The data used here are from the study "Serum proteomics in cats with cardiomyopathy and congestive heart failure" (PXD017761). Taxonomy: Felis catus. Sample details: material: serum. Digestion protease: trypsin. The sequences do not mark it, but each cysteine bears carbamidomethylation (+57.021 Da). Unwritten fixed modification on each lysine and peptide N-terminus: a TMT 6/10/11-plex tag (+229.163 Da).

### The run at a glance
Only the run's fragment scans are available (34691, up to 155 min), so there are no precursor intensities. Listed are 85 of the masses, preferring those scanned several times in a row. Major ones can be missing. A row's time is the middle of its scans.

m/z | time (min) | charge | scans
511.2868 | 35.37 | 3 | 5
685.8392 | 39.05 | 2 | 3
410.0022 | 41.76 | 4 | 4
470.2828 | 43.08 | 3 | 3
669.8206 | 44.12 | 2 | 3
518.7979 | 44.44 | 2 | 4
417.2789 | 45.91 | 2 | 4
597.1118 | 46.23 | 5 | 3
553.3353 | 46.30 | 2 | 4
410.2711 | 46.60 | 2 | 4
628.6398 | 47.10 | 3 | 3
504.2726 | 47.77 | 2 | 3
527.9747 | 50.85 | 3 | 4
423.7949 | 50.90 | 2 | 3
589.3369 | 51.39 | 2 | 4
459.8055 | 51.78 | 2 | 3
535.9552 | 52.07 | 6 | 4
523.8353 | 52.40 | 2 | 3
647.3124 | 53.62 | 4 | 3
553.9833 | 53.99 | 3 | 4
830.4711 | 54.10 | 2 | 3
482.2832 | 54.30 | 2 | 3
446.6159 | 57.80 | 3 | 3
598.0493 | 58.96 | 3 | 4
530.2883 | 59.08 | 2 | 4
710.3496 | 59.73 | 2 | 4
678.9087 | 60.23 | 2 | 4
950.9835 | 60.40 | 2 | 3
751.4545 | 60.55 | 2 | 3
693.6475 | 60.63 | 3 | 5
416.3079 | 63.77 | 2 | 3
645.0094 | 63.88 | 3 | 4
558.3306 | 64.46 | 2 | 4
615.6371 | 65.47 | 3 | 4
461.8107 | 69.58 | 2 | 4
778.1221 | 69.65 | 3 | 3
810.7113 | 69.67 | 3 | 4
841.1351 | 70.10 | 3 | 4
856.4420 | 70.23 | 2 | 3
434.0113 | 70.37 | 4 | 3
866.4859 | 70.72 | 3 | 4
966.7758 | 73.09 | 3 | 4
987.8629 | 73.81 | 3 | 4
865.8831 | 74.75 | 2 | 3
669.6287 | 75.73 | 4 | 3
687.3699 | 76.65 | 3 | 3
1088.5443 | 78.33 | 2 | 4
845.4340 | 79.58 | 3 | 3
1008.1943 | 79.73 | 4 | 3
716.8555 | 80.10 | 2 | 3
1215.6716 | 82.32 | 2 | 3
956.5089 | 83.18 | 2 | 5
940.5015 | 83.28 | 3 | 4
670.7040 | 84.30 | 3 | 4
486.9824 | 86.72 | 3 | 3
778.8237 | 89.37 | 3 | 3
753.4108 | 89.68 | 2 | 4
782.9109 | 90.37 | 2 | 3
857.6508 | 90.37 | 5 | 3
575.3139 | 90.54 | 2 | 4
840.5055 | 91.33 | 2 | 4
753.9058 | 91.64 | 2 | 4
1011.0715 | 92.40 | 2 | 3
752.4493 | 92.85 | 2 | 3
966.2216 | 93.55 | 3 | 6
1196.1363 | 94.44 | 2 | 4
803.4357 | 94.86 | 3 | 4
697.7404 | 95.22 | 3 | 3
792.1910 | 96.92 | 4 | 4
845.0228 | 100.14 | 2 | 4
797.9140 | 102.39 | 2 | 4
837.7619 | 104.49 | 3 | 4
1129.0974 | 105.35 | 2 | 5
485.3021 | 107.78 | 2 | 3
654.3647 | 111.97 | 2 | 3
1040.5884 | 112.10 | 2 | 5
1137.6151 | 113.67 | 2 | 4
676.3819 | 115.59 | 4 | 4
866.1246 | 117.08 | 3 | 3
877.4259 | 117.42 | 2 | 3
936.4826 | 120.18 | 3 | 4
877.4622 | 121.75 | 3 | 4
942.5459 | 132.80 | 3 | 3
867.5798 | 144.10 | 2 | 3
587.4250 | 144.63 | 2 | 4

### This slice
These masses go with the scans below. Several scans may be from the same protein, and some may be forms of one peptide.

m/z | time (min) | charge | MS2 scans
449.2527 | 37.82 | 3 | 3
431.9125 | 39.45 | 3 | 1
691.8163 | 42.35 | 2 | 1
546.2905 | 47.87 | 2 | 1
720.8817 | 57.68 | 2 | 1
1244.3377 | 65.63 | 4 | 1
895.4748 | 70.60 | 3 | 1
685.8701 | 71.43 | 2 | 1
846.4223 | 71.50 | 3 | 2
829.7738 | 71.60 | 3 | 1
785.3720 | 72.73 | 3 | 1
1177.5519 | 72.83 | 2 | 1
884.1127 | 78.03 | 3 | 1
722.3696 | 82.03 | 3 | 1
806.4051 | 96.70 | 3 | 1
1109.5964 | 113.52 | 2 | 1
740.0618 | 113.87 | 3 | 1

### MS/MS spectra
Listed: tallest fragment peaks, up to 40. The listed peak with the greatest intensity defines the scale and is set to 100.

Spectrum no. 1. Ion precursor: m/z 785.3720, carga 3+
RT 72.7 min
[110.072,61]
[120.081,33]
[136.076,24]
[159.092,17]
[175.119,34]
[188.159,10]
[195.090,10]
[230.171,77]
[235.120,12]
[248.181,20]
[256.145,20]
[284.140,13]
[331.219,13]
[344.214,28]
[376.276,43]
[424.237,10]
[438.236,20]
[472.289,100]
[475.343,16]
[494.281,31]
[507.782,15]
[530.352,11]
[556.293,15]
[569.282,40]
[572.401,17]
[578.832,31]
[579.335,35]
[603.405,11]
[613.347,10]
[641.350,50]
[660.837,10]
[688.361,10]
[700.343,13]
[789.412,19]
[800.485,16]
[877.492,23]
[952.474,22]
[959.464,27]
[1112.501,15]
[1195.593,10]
Matched peaks: 472.289 -> y4 | 230.171 -> cleaved tag | 175.119 -> y1 | 344.214 -> b1 | 959.464 -> b8 | 136.076 -> imm(Y) | 952.474 -> y8 | 789.412 -> y7 | 159.092 -> imm(W) | 1112.501 -> y9 | 556.293 -> b3 | 700.343 -> b5 | 424.237 -> b2-NH3 | 688.361 -> y6
Best hit: NPDGSTTGPWCYTTDPTVR (secure)

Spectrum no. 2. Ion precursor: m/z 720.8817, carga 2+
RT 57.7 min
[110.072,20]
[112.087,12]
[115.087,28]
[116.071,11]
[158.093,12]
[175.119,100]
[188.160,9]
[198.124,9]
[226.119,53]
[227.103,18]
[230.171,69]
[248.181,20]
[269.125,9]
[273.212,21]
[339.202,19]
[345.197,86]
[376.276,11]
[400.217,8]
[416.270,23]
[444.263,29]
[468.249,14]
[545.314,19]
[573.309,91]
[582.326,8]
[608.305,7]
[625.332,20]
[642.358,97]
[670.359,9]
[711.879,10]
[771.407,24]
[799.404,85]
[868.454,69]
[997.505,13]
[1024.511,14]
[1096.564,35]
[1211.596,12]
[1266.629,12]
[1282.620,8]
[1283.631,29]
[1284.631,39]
Matched peaks: 175.119 -> y1 | 642.358 -> y5 | 573.309 -> b3 | 345.197 -> b1 | 799.404 -> b5 | 868.454 -> y7 | 230.171 -> cleaved tag | 226.119 -> int(PQ) | 1096.564 -> y9 | 444.263 -> b2 | 771.407 -> y6 | 416.270 -> a2 | 625.332 -> y5-NH3 | 339.202 -> int(PQL) | 545.314 -> y4 | 227.103 -> int(EP) | 468.249 -> int(EPQL) | 1024.511 -> b7 | 997.505 -> y8 | 112.087 -> imm(R-NH3) | 158.093 -> y1-NH3 | 1266.629 -> b9 | 711.879 -> prec-H2O 2+ | 670.359 -> b4 | 198.124 -> int(PQ-CO) | 400.217 -> y3-NH3
Best hit: DVEPEPQLER (secure)

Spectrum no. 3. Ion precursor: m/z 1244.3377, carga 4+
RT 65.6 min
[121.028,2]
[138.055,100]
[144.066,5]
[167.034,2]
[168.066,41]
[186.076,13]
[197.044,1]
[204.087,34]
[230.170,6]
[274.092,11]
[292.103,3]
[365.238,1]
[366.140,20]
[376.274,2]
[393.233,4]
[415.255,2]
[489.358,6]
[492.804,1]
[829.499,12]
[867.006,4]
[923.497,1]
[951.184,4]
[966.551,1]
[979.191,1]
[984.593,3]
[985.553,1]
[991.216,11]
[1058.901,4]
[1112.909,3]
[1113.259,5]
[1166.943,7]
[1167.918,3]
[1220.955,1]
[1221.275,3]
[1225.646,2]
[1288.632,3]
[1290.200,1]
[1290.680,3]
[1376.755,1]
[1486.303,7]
Matched peaks: 138.055 -> HexNAc fragment oxonium | 168.066 -> HexNAc-2H2O oxonium | 204.087 -> HexNAc oxonium | 366.140 -> HexHexNAc oxonium | 186.076 -> HexNAc-H2O oxonium | 829.499 -> y6 | 274.092 -> NeuAc-H2O oxonium | 991.216 -> Y1 3+ | 1166.943 -> Y4 3+ | 1486.303 -> Y1 2+ | 489.358 -> y2 | 230.170 -> cleaved tag | 144.066 -> HexNAc fragment oxonium | 1058.901 -> Y2 3+ | 393.233 -> b1 | 292.103 -> NeuAc oxonium | 984.593 -> b4 | 1112.909 -> Y3 3+ | 376.274 -> y1 | 415.255 -> y6 2+ | 966.551 -> y7 | 1220.955 -> Y5 3+ | 492.804 -> b4 2+ | 365.238 -> a1
Best hit: YPHKPEIN(+2204.77)YTTHPGADLK via the M+1 peak (probable)

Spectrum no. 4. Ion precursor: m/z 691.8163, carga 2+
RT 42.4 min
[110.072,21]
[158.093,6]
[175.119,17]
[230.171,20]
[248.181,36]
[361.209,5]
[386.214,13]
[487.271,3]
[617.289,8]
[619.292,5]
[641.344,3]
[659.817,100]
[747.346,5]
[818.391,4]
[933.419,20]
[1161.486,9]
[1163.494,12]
Matched peaks: 659.817 -> prec-CH4SO 2+ | 230.171 -> cleaved tag | 933.419 -> b6 | 175.119 -> y1 | 386.214 -> y3-CH4SO | 158.093 -> y1-NH3 | 619.292 -> b3 | 747.346 -> b4 | 361.209 -> b1 | 818.391 -> b5
Best hit: MEEQADQM(+15.99)R (secure)

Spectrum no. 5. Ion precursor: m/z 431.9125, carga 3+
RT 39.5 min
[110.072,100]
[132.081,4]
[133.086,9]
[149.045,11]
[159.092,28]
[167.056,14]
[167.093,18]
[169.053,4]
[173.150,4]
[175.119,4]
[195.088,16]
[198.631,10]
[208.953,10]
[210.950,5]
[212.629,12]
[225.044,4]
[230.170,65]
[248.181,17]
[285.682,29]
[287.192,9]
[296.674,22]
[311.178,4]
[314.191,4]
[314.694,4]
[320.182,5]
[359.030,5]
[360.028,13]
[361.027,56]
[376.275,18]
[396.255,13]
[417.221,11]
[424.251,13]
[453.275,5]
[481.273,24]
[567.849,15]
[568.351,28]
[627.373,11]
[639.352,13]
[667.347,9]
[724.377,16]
Matched peaks: 110.072 -> imm(H) | 230.170 -> cleaved tag | 285.682 -> y3 2+ | 159.092 -> imm(W) | 481.273 -> b3 | 167.093 -> int(HG-CO) | 376.275 -> y1 | 195.088 -> int(HG) | 724.377 -> b5 | 424.251 -> b2 | 639.352 -> a4 | 396.255 -> a2 | 212.629 -> b2 2+ | 627.373 -> y4 | 287.192 -> b1 | 667.347 -> b4 | 453.275 -> a3 | 314.191 -> y4 2+
Best hit: GHGWGHGK (secure)

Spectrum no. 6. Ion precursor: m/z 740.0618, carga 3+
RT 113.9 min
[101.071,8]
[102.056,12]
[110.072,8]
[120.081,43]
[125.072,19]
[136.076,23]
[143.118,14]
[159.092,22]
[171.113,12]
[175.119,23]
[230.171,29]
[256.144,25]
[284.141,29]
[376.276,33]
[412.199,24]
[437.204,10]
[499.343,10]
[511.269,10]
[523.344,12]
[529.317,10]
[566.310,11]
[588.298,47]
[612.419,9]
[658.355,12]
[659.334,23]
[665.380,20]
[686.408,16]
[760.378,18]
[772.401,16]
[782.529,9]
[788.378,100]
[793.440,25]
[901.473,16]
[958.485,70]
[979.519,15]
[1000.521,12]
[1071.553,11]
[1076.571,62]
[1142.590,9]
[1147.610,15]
Matched peaks: 788.378 -> b5 | 958.485 -> b7 | 1076.571 -> y8 | 588.298 -> b3 | 120.081 -> imm(F) | 230.171 -> cleaved tag | 284.141 -> int(PW) | 256.144 -> int(PW-CO) | 793.440 -> y6 | 412.199 -> int(PWQ) | 659.334 -> b4 | 175.119 -> y1 | 159.092 -> imm(W) | 665.380 -> y5 | 760.378 -> a5 | 1147.610 -> y9 | 979.519 -> y7 | 143.118 -> int(IG-CO) | 171.113 -> int(IG) | 102.056 -> imm(E) | 566.310 -> y4 | 511.269 -> int(PWQV) | 101.071 -> imm(Q)
Best hit: GWDAEIGIAPWQVMLFR (secure)

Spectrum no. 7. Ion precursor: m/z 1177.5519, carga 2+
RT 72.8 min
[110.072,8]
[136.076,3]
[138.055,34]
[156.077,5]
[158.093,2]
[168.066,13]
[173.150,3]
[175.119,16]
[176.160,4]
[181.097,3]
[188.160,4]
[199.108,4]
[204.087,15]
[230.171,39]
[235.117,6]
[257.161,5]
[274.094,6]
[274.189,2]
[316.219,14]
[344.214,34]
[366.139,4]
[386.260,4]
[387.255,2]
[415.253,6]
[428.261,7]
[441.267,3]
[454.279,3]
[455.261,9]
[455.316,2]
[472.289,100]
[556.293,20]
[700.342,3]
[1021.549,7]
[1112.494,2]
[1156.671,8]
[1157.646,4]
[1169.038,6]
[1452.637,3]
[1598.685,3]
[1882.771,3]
The same neutral mass as scan 1, in a different charge state and at about the same time. The peaks in common include that scan's b1, b3, b5, y1 and y4.
Matched peaks: 472.289 -> y4 | 230.171 -> cleaved tag | 344.214 -> b1 | 556.293 -> b3 | 175.119 -> y1 | 316.219 -> a1 | 455.261 -> y4-NH3 | 1169.038 -> prec-NH3 2+ | 257.161 -> y2-NH3 | 199.108 -> int(PT) | 136.076 -> imm(Y) | 454.279 -> y4-H2O | 700.342 -> b5 | 441.267 -> b2 | 181.097 -> int(PT-H2O) | 158.093 -> y1-NH3 | 274.189 -> y2
Best hit: NPDGSTTGPWCYTTDPTVR (secure)

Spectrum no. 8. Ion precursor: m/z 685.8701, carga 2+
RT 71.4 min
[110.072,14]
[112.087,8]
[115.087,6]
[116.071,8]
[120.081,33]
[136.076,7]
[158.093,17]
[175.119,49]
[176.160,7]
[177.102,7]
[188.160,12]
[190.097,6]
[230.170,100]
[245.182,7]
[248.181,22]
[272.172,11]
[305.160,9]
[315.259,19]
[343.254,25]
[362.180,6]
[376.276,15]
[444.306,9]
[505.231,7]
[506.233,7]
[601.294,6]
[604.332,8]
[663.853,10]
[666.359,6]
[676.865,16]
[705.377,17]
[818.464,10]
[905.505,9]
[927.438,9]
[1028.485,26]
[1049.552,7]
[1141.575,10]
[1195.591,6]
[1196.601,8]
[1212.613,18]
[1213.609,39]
Matched peaks: 230.170 -> cleaved tag | 175.119 -> y1 | 120.081 -> imm(F) | 1028.485 -> y9 | 343.254 -> b1 | 315.259 -> a1 | 158.093 -> y1-NH3 | 705.377 -> b4 | 676.865 -> prec-H2O 2+ | 818.464 -> b5 | 444.306 -> b2 | 305.160 -> y2-NH3 | 905.505 -> b6 | 927.438 -> y8 | 604.332 -> b3 | 112.087 -> imm(R-NH3) | 1049.552 -> b8 | 506.233 -> y9-NH3 2+ | 362.180 -> y3-NH3 | 666.359 -> y6
Best hit: LTCTLSSGFR (secure)

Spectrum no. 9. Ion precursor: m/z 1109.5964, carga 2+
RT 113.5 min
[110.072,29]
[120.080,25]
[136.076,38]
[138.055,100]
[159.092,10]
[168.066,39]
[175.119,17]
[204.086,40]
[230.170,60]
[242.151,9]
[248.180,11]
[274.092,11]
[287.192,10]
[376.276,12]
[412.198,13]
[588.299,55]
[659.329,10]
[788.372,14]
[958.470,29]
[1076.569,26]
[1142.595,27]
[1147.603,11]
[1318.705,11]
The same neutral mass as scan 6, in a different charge state and at about the same time. Shared peaks include scan 6's b3, b4, b5, b7, y1, y8 and y9.
Matched peaks: 230.170 -> cleaved tag | 588.299 -> b3 | 958.470 -> b7 | 1142.595 -> b9 | 1076.569 -> y8 | 120.080 -> imm(F) | 175.119 -> y1 | 788.372 -> b5 | 412.198 -> int(PWQ) | 1147.603 -> y9 | 287.192 -> b1 | 659.329 -> b4 | 159.092 -> imm(W) | 242.151 -> int(GIA)
Best hit: GWDAEIGIAPWQVMLFR (probable)

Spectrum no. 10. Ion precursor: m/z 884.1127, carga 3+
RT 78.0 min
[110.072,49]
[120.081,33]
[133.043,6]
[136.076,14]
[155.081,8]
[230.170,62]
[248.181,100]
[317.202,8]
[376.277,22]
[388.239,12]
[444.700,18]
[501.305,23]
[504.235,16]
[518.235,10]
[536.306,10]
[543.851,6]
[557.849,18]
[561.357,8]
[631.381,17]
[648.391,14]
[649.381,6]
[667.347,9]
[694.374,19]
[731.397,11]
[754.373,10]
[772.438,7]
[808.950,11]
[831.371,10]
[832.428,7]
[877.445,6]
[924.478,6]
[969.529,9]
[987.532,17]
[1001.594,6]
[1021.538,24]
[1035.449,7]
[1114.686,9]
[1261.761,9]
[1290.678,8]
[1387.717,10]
Matched peaks: 230.170 -> cleaved tag | 120.081 -> imm(F) | 1021.538 -> b20-H2O 2+ | 317.202 -> b1
Best hit: SVGTRTGGGGSQGSFPGPRSSGGGASR (outside chance); else ASSRKVN(+0.98)DGEWCHVDFQR (outside chance); else ASSRKVNDGEWCHVDFQ(+0.98)R (outside chance)

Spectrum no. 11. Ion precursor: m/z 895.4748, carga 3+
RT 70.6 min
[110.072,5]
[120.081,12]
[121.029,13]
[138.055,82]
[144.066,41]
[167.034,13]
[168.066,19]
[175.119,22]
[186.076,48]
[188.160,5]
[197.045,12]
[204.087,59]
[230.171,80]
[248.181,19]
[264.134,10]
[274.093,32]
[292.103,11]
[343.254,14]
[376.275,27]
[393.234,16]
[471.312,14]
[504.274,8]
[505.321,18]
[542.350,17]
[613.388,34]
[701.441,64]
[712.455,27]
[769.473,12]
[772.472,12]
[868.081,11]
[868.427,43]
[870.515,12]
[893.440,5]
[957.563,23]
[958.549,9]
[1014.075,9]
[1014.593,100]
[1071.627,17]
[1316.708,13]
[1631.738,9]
Matched peaks: 1014.593 -> Y0 2+ | 138.055 -> HexNAc fragment oxonium | 230.171 -> cleaved tag | 701.441 -> y4 | 204.087 -> HexNAc oxonium | 186.076 -> HexNAc-H2O oxonium | 144.066 -> HexNAc fragment oxonium | 613.388 -> b4 | 274.093 -> NeuAc-H2O oxonium | 712.455 -> b5 | 376.275 -> y1 | 957.563 -> b8 | 168.066 -> HexNAc-2H2O oxonium | 505.321 -> y2 | 1071.627 -> y8 | 542.350 -> b3 | 343.254 -> b1 | 471.312 -> b2 | 1316.708 -> y11 | 772.472 -> y5 | 769.473 -> b6 | 870.515 -> b7 | 292.103 -> NeuAc oxonium
Best hit: LQAAVGTSPTTAPVEK + O-linked sugar of composition HexNAc1Hex1NeuAc1 (+656.228 Da) (site open) (probable)

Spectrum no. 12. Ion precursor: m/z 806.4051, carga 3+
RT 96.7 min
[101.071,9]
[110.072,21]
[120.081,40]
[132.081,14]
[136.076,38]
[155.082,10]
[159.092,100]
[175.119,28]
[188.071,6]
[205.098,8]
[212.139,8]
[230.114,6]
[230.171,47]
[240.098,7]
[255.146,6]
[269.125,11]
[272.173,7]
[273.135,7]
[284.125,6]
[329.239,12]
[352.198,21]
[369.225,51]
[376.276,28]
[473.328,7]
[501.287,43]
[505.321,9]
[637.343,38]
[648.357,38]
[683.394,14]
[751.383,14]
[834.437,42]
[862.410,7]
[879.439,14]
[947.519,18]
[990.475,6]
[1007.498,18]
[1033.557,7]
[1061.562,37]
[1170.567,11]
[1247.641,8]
Matched peaks: 159.092 -> imm(W) | 369.225 -> y3 | 230.171 -> cleaved tag | 501.287 -> b3 | 834.437 -> b5 | 120.081 -> imm(F) | 648.357 -> b4 | 136.076 -> imm(Y) | 637.343 -> y6 | 1061.562 -> b7 | 175.119 -> y1 | 352.198 -> y3-NH3 | 947.519 -> b6 | 1007.498 -> y9 | 879.439 -> y8 | 751.383 -> y7 | 329.239 -> b1 | 1170.567 -> y10 | 269.125 -> int(NPG) | 155.082 -> int(PG) | 101.071 -> imm(Q) | 1247.641 -> b8 | 272.173 -> y2 | 862.410 -> y8-NH3 | 990.475 -> y9-NH3 | 255.146 -> y2-NH3
Best hit: VGDFWINWYQQNPGNPPR (secure)

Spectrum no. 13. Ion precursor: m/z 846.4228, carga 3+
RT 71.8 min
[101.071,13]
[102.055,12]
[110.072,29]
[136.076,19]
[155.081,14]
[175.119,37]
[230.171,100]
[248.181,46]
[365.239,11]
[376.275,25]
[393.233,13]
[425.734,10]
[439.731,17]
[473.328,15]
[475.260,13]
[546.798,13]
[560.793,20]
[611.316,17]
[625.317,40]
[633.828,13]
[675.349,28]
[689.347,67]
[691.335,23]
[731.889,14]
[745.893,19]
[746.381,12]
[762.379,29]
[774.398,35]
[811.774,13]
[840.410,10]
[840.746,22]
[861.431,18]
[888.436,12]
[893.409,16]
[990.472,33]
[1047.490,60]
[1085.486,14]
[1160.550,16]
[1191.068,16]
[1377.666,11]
Matched peaks: 230.171 -> cleaved tag | 689.347 -> b9 2+ | 1047.490 -> y10 | 625.317 -> b8 2+ | 175.119 -> y1 | 774.398 -> b11 2+ | 990.472 -> y9 | 762.379 -> y7 | 691.335 -> y6 | 840.746 -> prec-NH3 3+ | 560.793 -> b7 2+ | 136.076 -> imm(Y) | 745.893 -> b10 2+ | 861.431 -> b5-NH3 | 439.731 -> b5 2+ | 893.409 -> y8 | 1160.550 -> y11 | 155.081 -> int(GP) | 475.260 -> y4 | 101.071 -> imm(Q) | 102.055 -> imm(E) | 888.436 -> b13 2+ | 1377.666 -> b9 | 840.410 -> prec-H2O 3+
Best hit: AYREELEEQLGPMASETQAR (secure)

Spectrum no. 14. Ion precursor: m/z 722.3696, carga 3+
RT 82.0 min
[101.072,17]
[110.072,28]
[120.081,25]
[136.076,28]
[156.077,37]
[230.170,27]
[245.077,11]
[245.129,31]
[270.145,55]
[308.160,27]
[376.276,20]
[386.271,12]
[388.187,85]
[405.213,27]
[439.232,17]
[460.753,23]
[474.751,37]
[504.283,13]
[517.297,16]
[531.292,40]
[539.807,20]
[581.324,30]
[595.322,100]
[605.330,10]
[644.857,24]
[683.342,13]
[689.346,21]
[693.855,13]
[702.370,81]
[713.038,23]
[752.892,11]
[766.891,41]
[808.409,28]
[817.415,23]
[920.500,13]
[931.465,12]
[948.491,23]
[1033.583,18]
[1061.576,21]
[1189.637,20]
Matched peaks: no assignments
Best hit: no peptide assigned

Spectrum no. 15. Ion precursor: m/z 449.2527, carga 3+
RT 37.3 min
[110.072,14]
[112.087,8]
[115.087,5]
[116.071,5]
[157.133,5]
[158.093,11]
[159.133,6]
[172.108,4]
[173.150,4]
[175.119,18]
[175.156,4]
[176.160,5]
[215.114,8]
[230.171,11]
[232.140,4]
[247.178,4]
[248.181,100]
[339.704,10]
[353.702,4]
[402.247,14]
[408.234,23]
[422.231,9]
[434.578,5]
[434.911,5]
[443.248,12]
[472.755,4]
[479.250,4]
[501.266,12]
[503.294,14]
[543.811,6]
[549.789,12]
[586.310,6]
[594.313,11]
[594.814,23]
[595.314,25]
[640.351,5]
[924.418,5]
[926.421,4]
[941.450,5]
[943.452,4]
Matched peaks: 175.119 -> y1 | 158.093 -> y1-NH3 | 230.171 -> cleaved tag | 112.087 -> imm(R-NH3) | 172.108 -> y3 2+
Best hit: AGGAGGATAGTPAR via the M+2 peak (outside chance)

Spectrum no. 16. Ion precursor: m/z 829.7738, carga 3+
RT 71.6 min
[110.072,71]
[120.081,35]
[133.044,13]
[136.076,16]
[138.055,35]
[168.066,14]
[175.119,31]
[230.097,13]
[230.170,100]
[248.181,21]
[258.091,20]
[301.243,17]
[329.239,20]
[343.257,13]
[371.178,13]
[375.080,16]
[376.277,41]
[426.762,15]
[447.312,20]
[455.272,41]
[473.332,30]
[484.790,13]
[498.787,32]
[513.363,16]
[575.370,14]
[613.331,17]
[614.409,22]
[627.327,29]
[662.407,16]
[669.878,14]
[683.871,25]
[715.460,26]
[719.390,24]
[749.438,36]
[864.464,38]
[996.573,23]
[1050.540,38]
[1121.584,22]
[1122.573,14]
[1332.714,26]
Matched peaks: 230.170 -> cleaved tag | 110.072 -> imm(H) | 455.272 -> b7 2+ | 376.277 -> y1 | 1050.540 -> y7 | 864.464 -> y6 | 749.438 -> y5 | 498.787 -> b8 2+ | 627.327 -> b10 2+ | 715.460 -> b5 | 683.871 -> b11 2+ | 719.390 -> b12 2+ | 996.573 -> b8 | 1121.584 -> y8 | 614.409 -> b4 | 447.312 -> y2 | 258.091 -> int(PC) | 662.407 -> y4 | 513.363 -> b3 | 426.762 -> b6 2+ | 575.370 -> y3 | 343.257 -> b1 | 133.044 -> imm(C(cam)) | 230.097 -> int(PC-CO) | 371.178 -> int(PCL)
Best hit: LAVTTHGSPCLAWDSSQAK (secure)

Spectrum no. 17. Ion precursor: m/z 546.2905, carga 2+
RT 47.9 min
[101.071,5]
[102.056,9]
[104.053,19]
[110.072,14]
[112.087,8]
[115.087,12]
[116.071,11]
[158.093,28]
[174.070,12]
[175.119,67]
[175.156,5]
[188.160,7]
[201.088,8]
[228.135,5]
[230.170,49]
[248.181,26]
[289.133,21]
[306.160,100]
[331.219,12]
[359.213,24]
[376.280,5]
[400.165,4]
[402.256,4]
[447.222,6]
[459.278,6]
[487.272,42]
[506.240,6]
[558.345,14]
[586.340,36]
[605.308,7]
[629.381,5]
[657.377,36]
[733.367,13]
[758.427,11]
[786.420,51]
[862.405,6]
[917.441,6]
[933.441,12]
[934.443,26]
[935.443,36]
Matched peaks: 306.160 -> y2 | 175.119 -> y1 | 786.420 -> b5 | 230.170 -> cleaved tag | 487.272 -> b2 | 657.377 -> b4 | 586.340 -> b3 | 158.093 -> y1-NH3 | 359.213 -> b1 | 289.133 -> y2-NH3 | 104.053 -> imm(M) | 558.345 -> a3 | 733.367 -> y6 | 331.219 -> a1 | 758.427 -> a5 | 102.056 -> imm(E) | 112.087 -> imm(R-NH3) | 201.088 -> int(AE) | 605.308 -> y5 | 506.240 -> y4 | 459.278 -> a2 | 101.071 -> imm(Q) | 228.135 -> int(QV) | 629.381 -> a4
Best hit: EQVAEMR (secure)

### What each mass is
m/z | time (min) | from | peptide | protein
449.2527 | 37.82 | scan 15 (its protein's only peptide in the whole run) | AGGAGGATAGTPAR via the M+2 peak (only a guess) | MPP2, if the peptide is right (rests on one peptide)
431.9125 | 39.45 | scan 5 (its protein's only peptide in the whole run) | GHGWGHGK | KNG1 (rests on one peptide)
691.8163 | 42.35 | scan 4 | MEEQADQM(+15.99)R | NOP53
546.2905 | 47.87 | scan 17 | EQVAEMR | NOP53
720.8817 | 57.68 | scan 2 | DVEPEPQLER | NOP53
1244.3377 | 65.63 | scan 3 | YPHKPEIN(+2204.77)YTTHPGADLK via the M+1 peak | Prothrombin (A0ABI7XSQ2)
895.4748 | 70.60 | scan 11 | LQAAVGTSPTTAPVEK plus O-linked sugar of composition HexNAc1Hex1NeuAc1 (+656.228 Da), site not determined | NOP53
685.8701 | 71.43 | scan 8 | LTCTLSSGFR | Ig-like domain-containing protein (A0ABI7XR15)
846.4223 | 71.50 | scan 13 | AYREELEEQLGPMASETQAR | NOP53
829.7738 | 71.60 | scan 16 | LAVTTHGSPCLAWDSSQAK | Prothrombin (A0ABI7XSQ2)
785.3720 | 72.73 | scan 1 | NPDGSTTGPWCYTTDPTVR | Prothrombin (A0ABI7XSQ2)
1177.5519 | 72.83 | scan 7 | NPDGSTTGPWCYTTDPTVR | Prothrombin (A0ABI7XSQ2)
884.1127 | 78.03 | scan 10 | SVGTRTGGGGSQGSFPGPRSSGGGASR (only a guess) | -
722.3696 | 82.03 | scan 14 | no label | -
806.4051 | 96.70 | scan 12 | VGDFWINWYQQNPGNPPR | Ig-like domain-containing protein (A0ABI7XR15)
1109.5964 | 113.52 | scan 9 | GWDAEIGIAPWQVMLFR | Prothrombin (A0ABI7XSQ2)
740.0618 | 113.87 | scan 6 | GWDAEIGIAPWQVMLFR | Prothrombin (A0ABI7XSQ2)

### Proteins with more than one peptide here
- Scans 1, 3, 6, 7, 9 and 16: 4 peptides of Prothrombin (F2, A0ABI7XSQ2). These scans cover residues 137-154, 160-178, 226-244 and 367-383 of its 622 residues.
- Scans 2, 4, 11, 13 and 17: 5 peptides of Apolipoprotein E (NOP53, A0ABI7Y791). These scans cover residues 19-28, 89-108, 228-234, 237-245 and 277-292 of its 293 residues.
- Scans 8 and 12: 2 peptides of Ig-like domain-containing protein (A0ABI7XR15). These scans cover residues 51-78 of its 165 residues.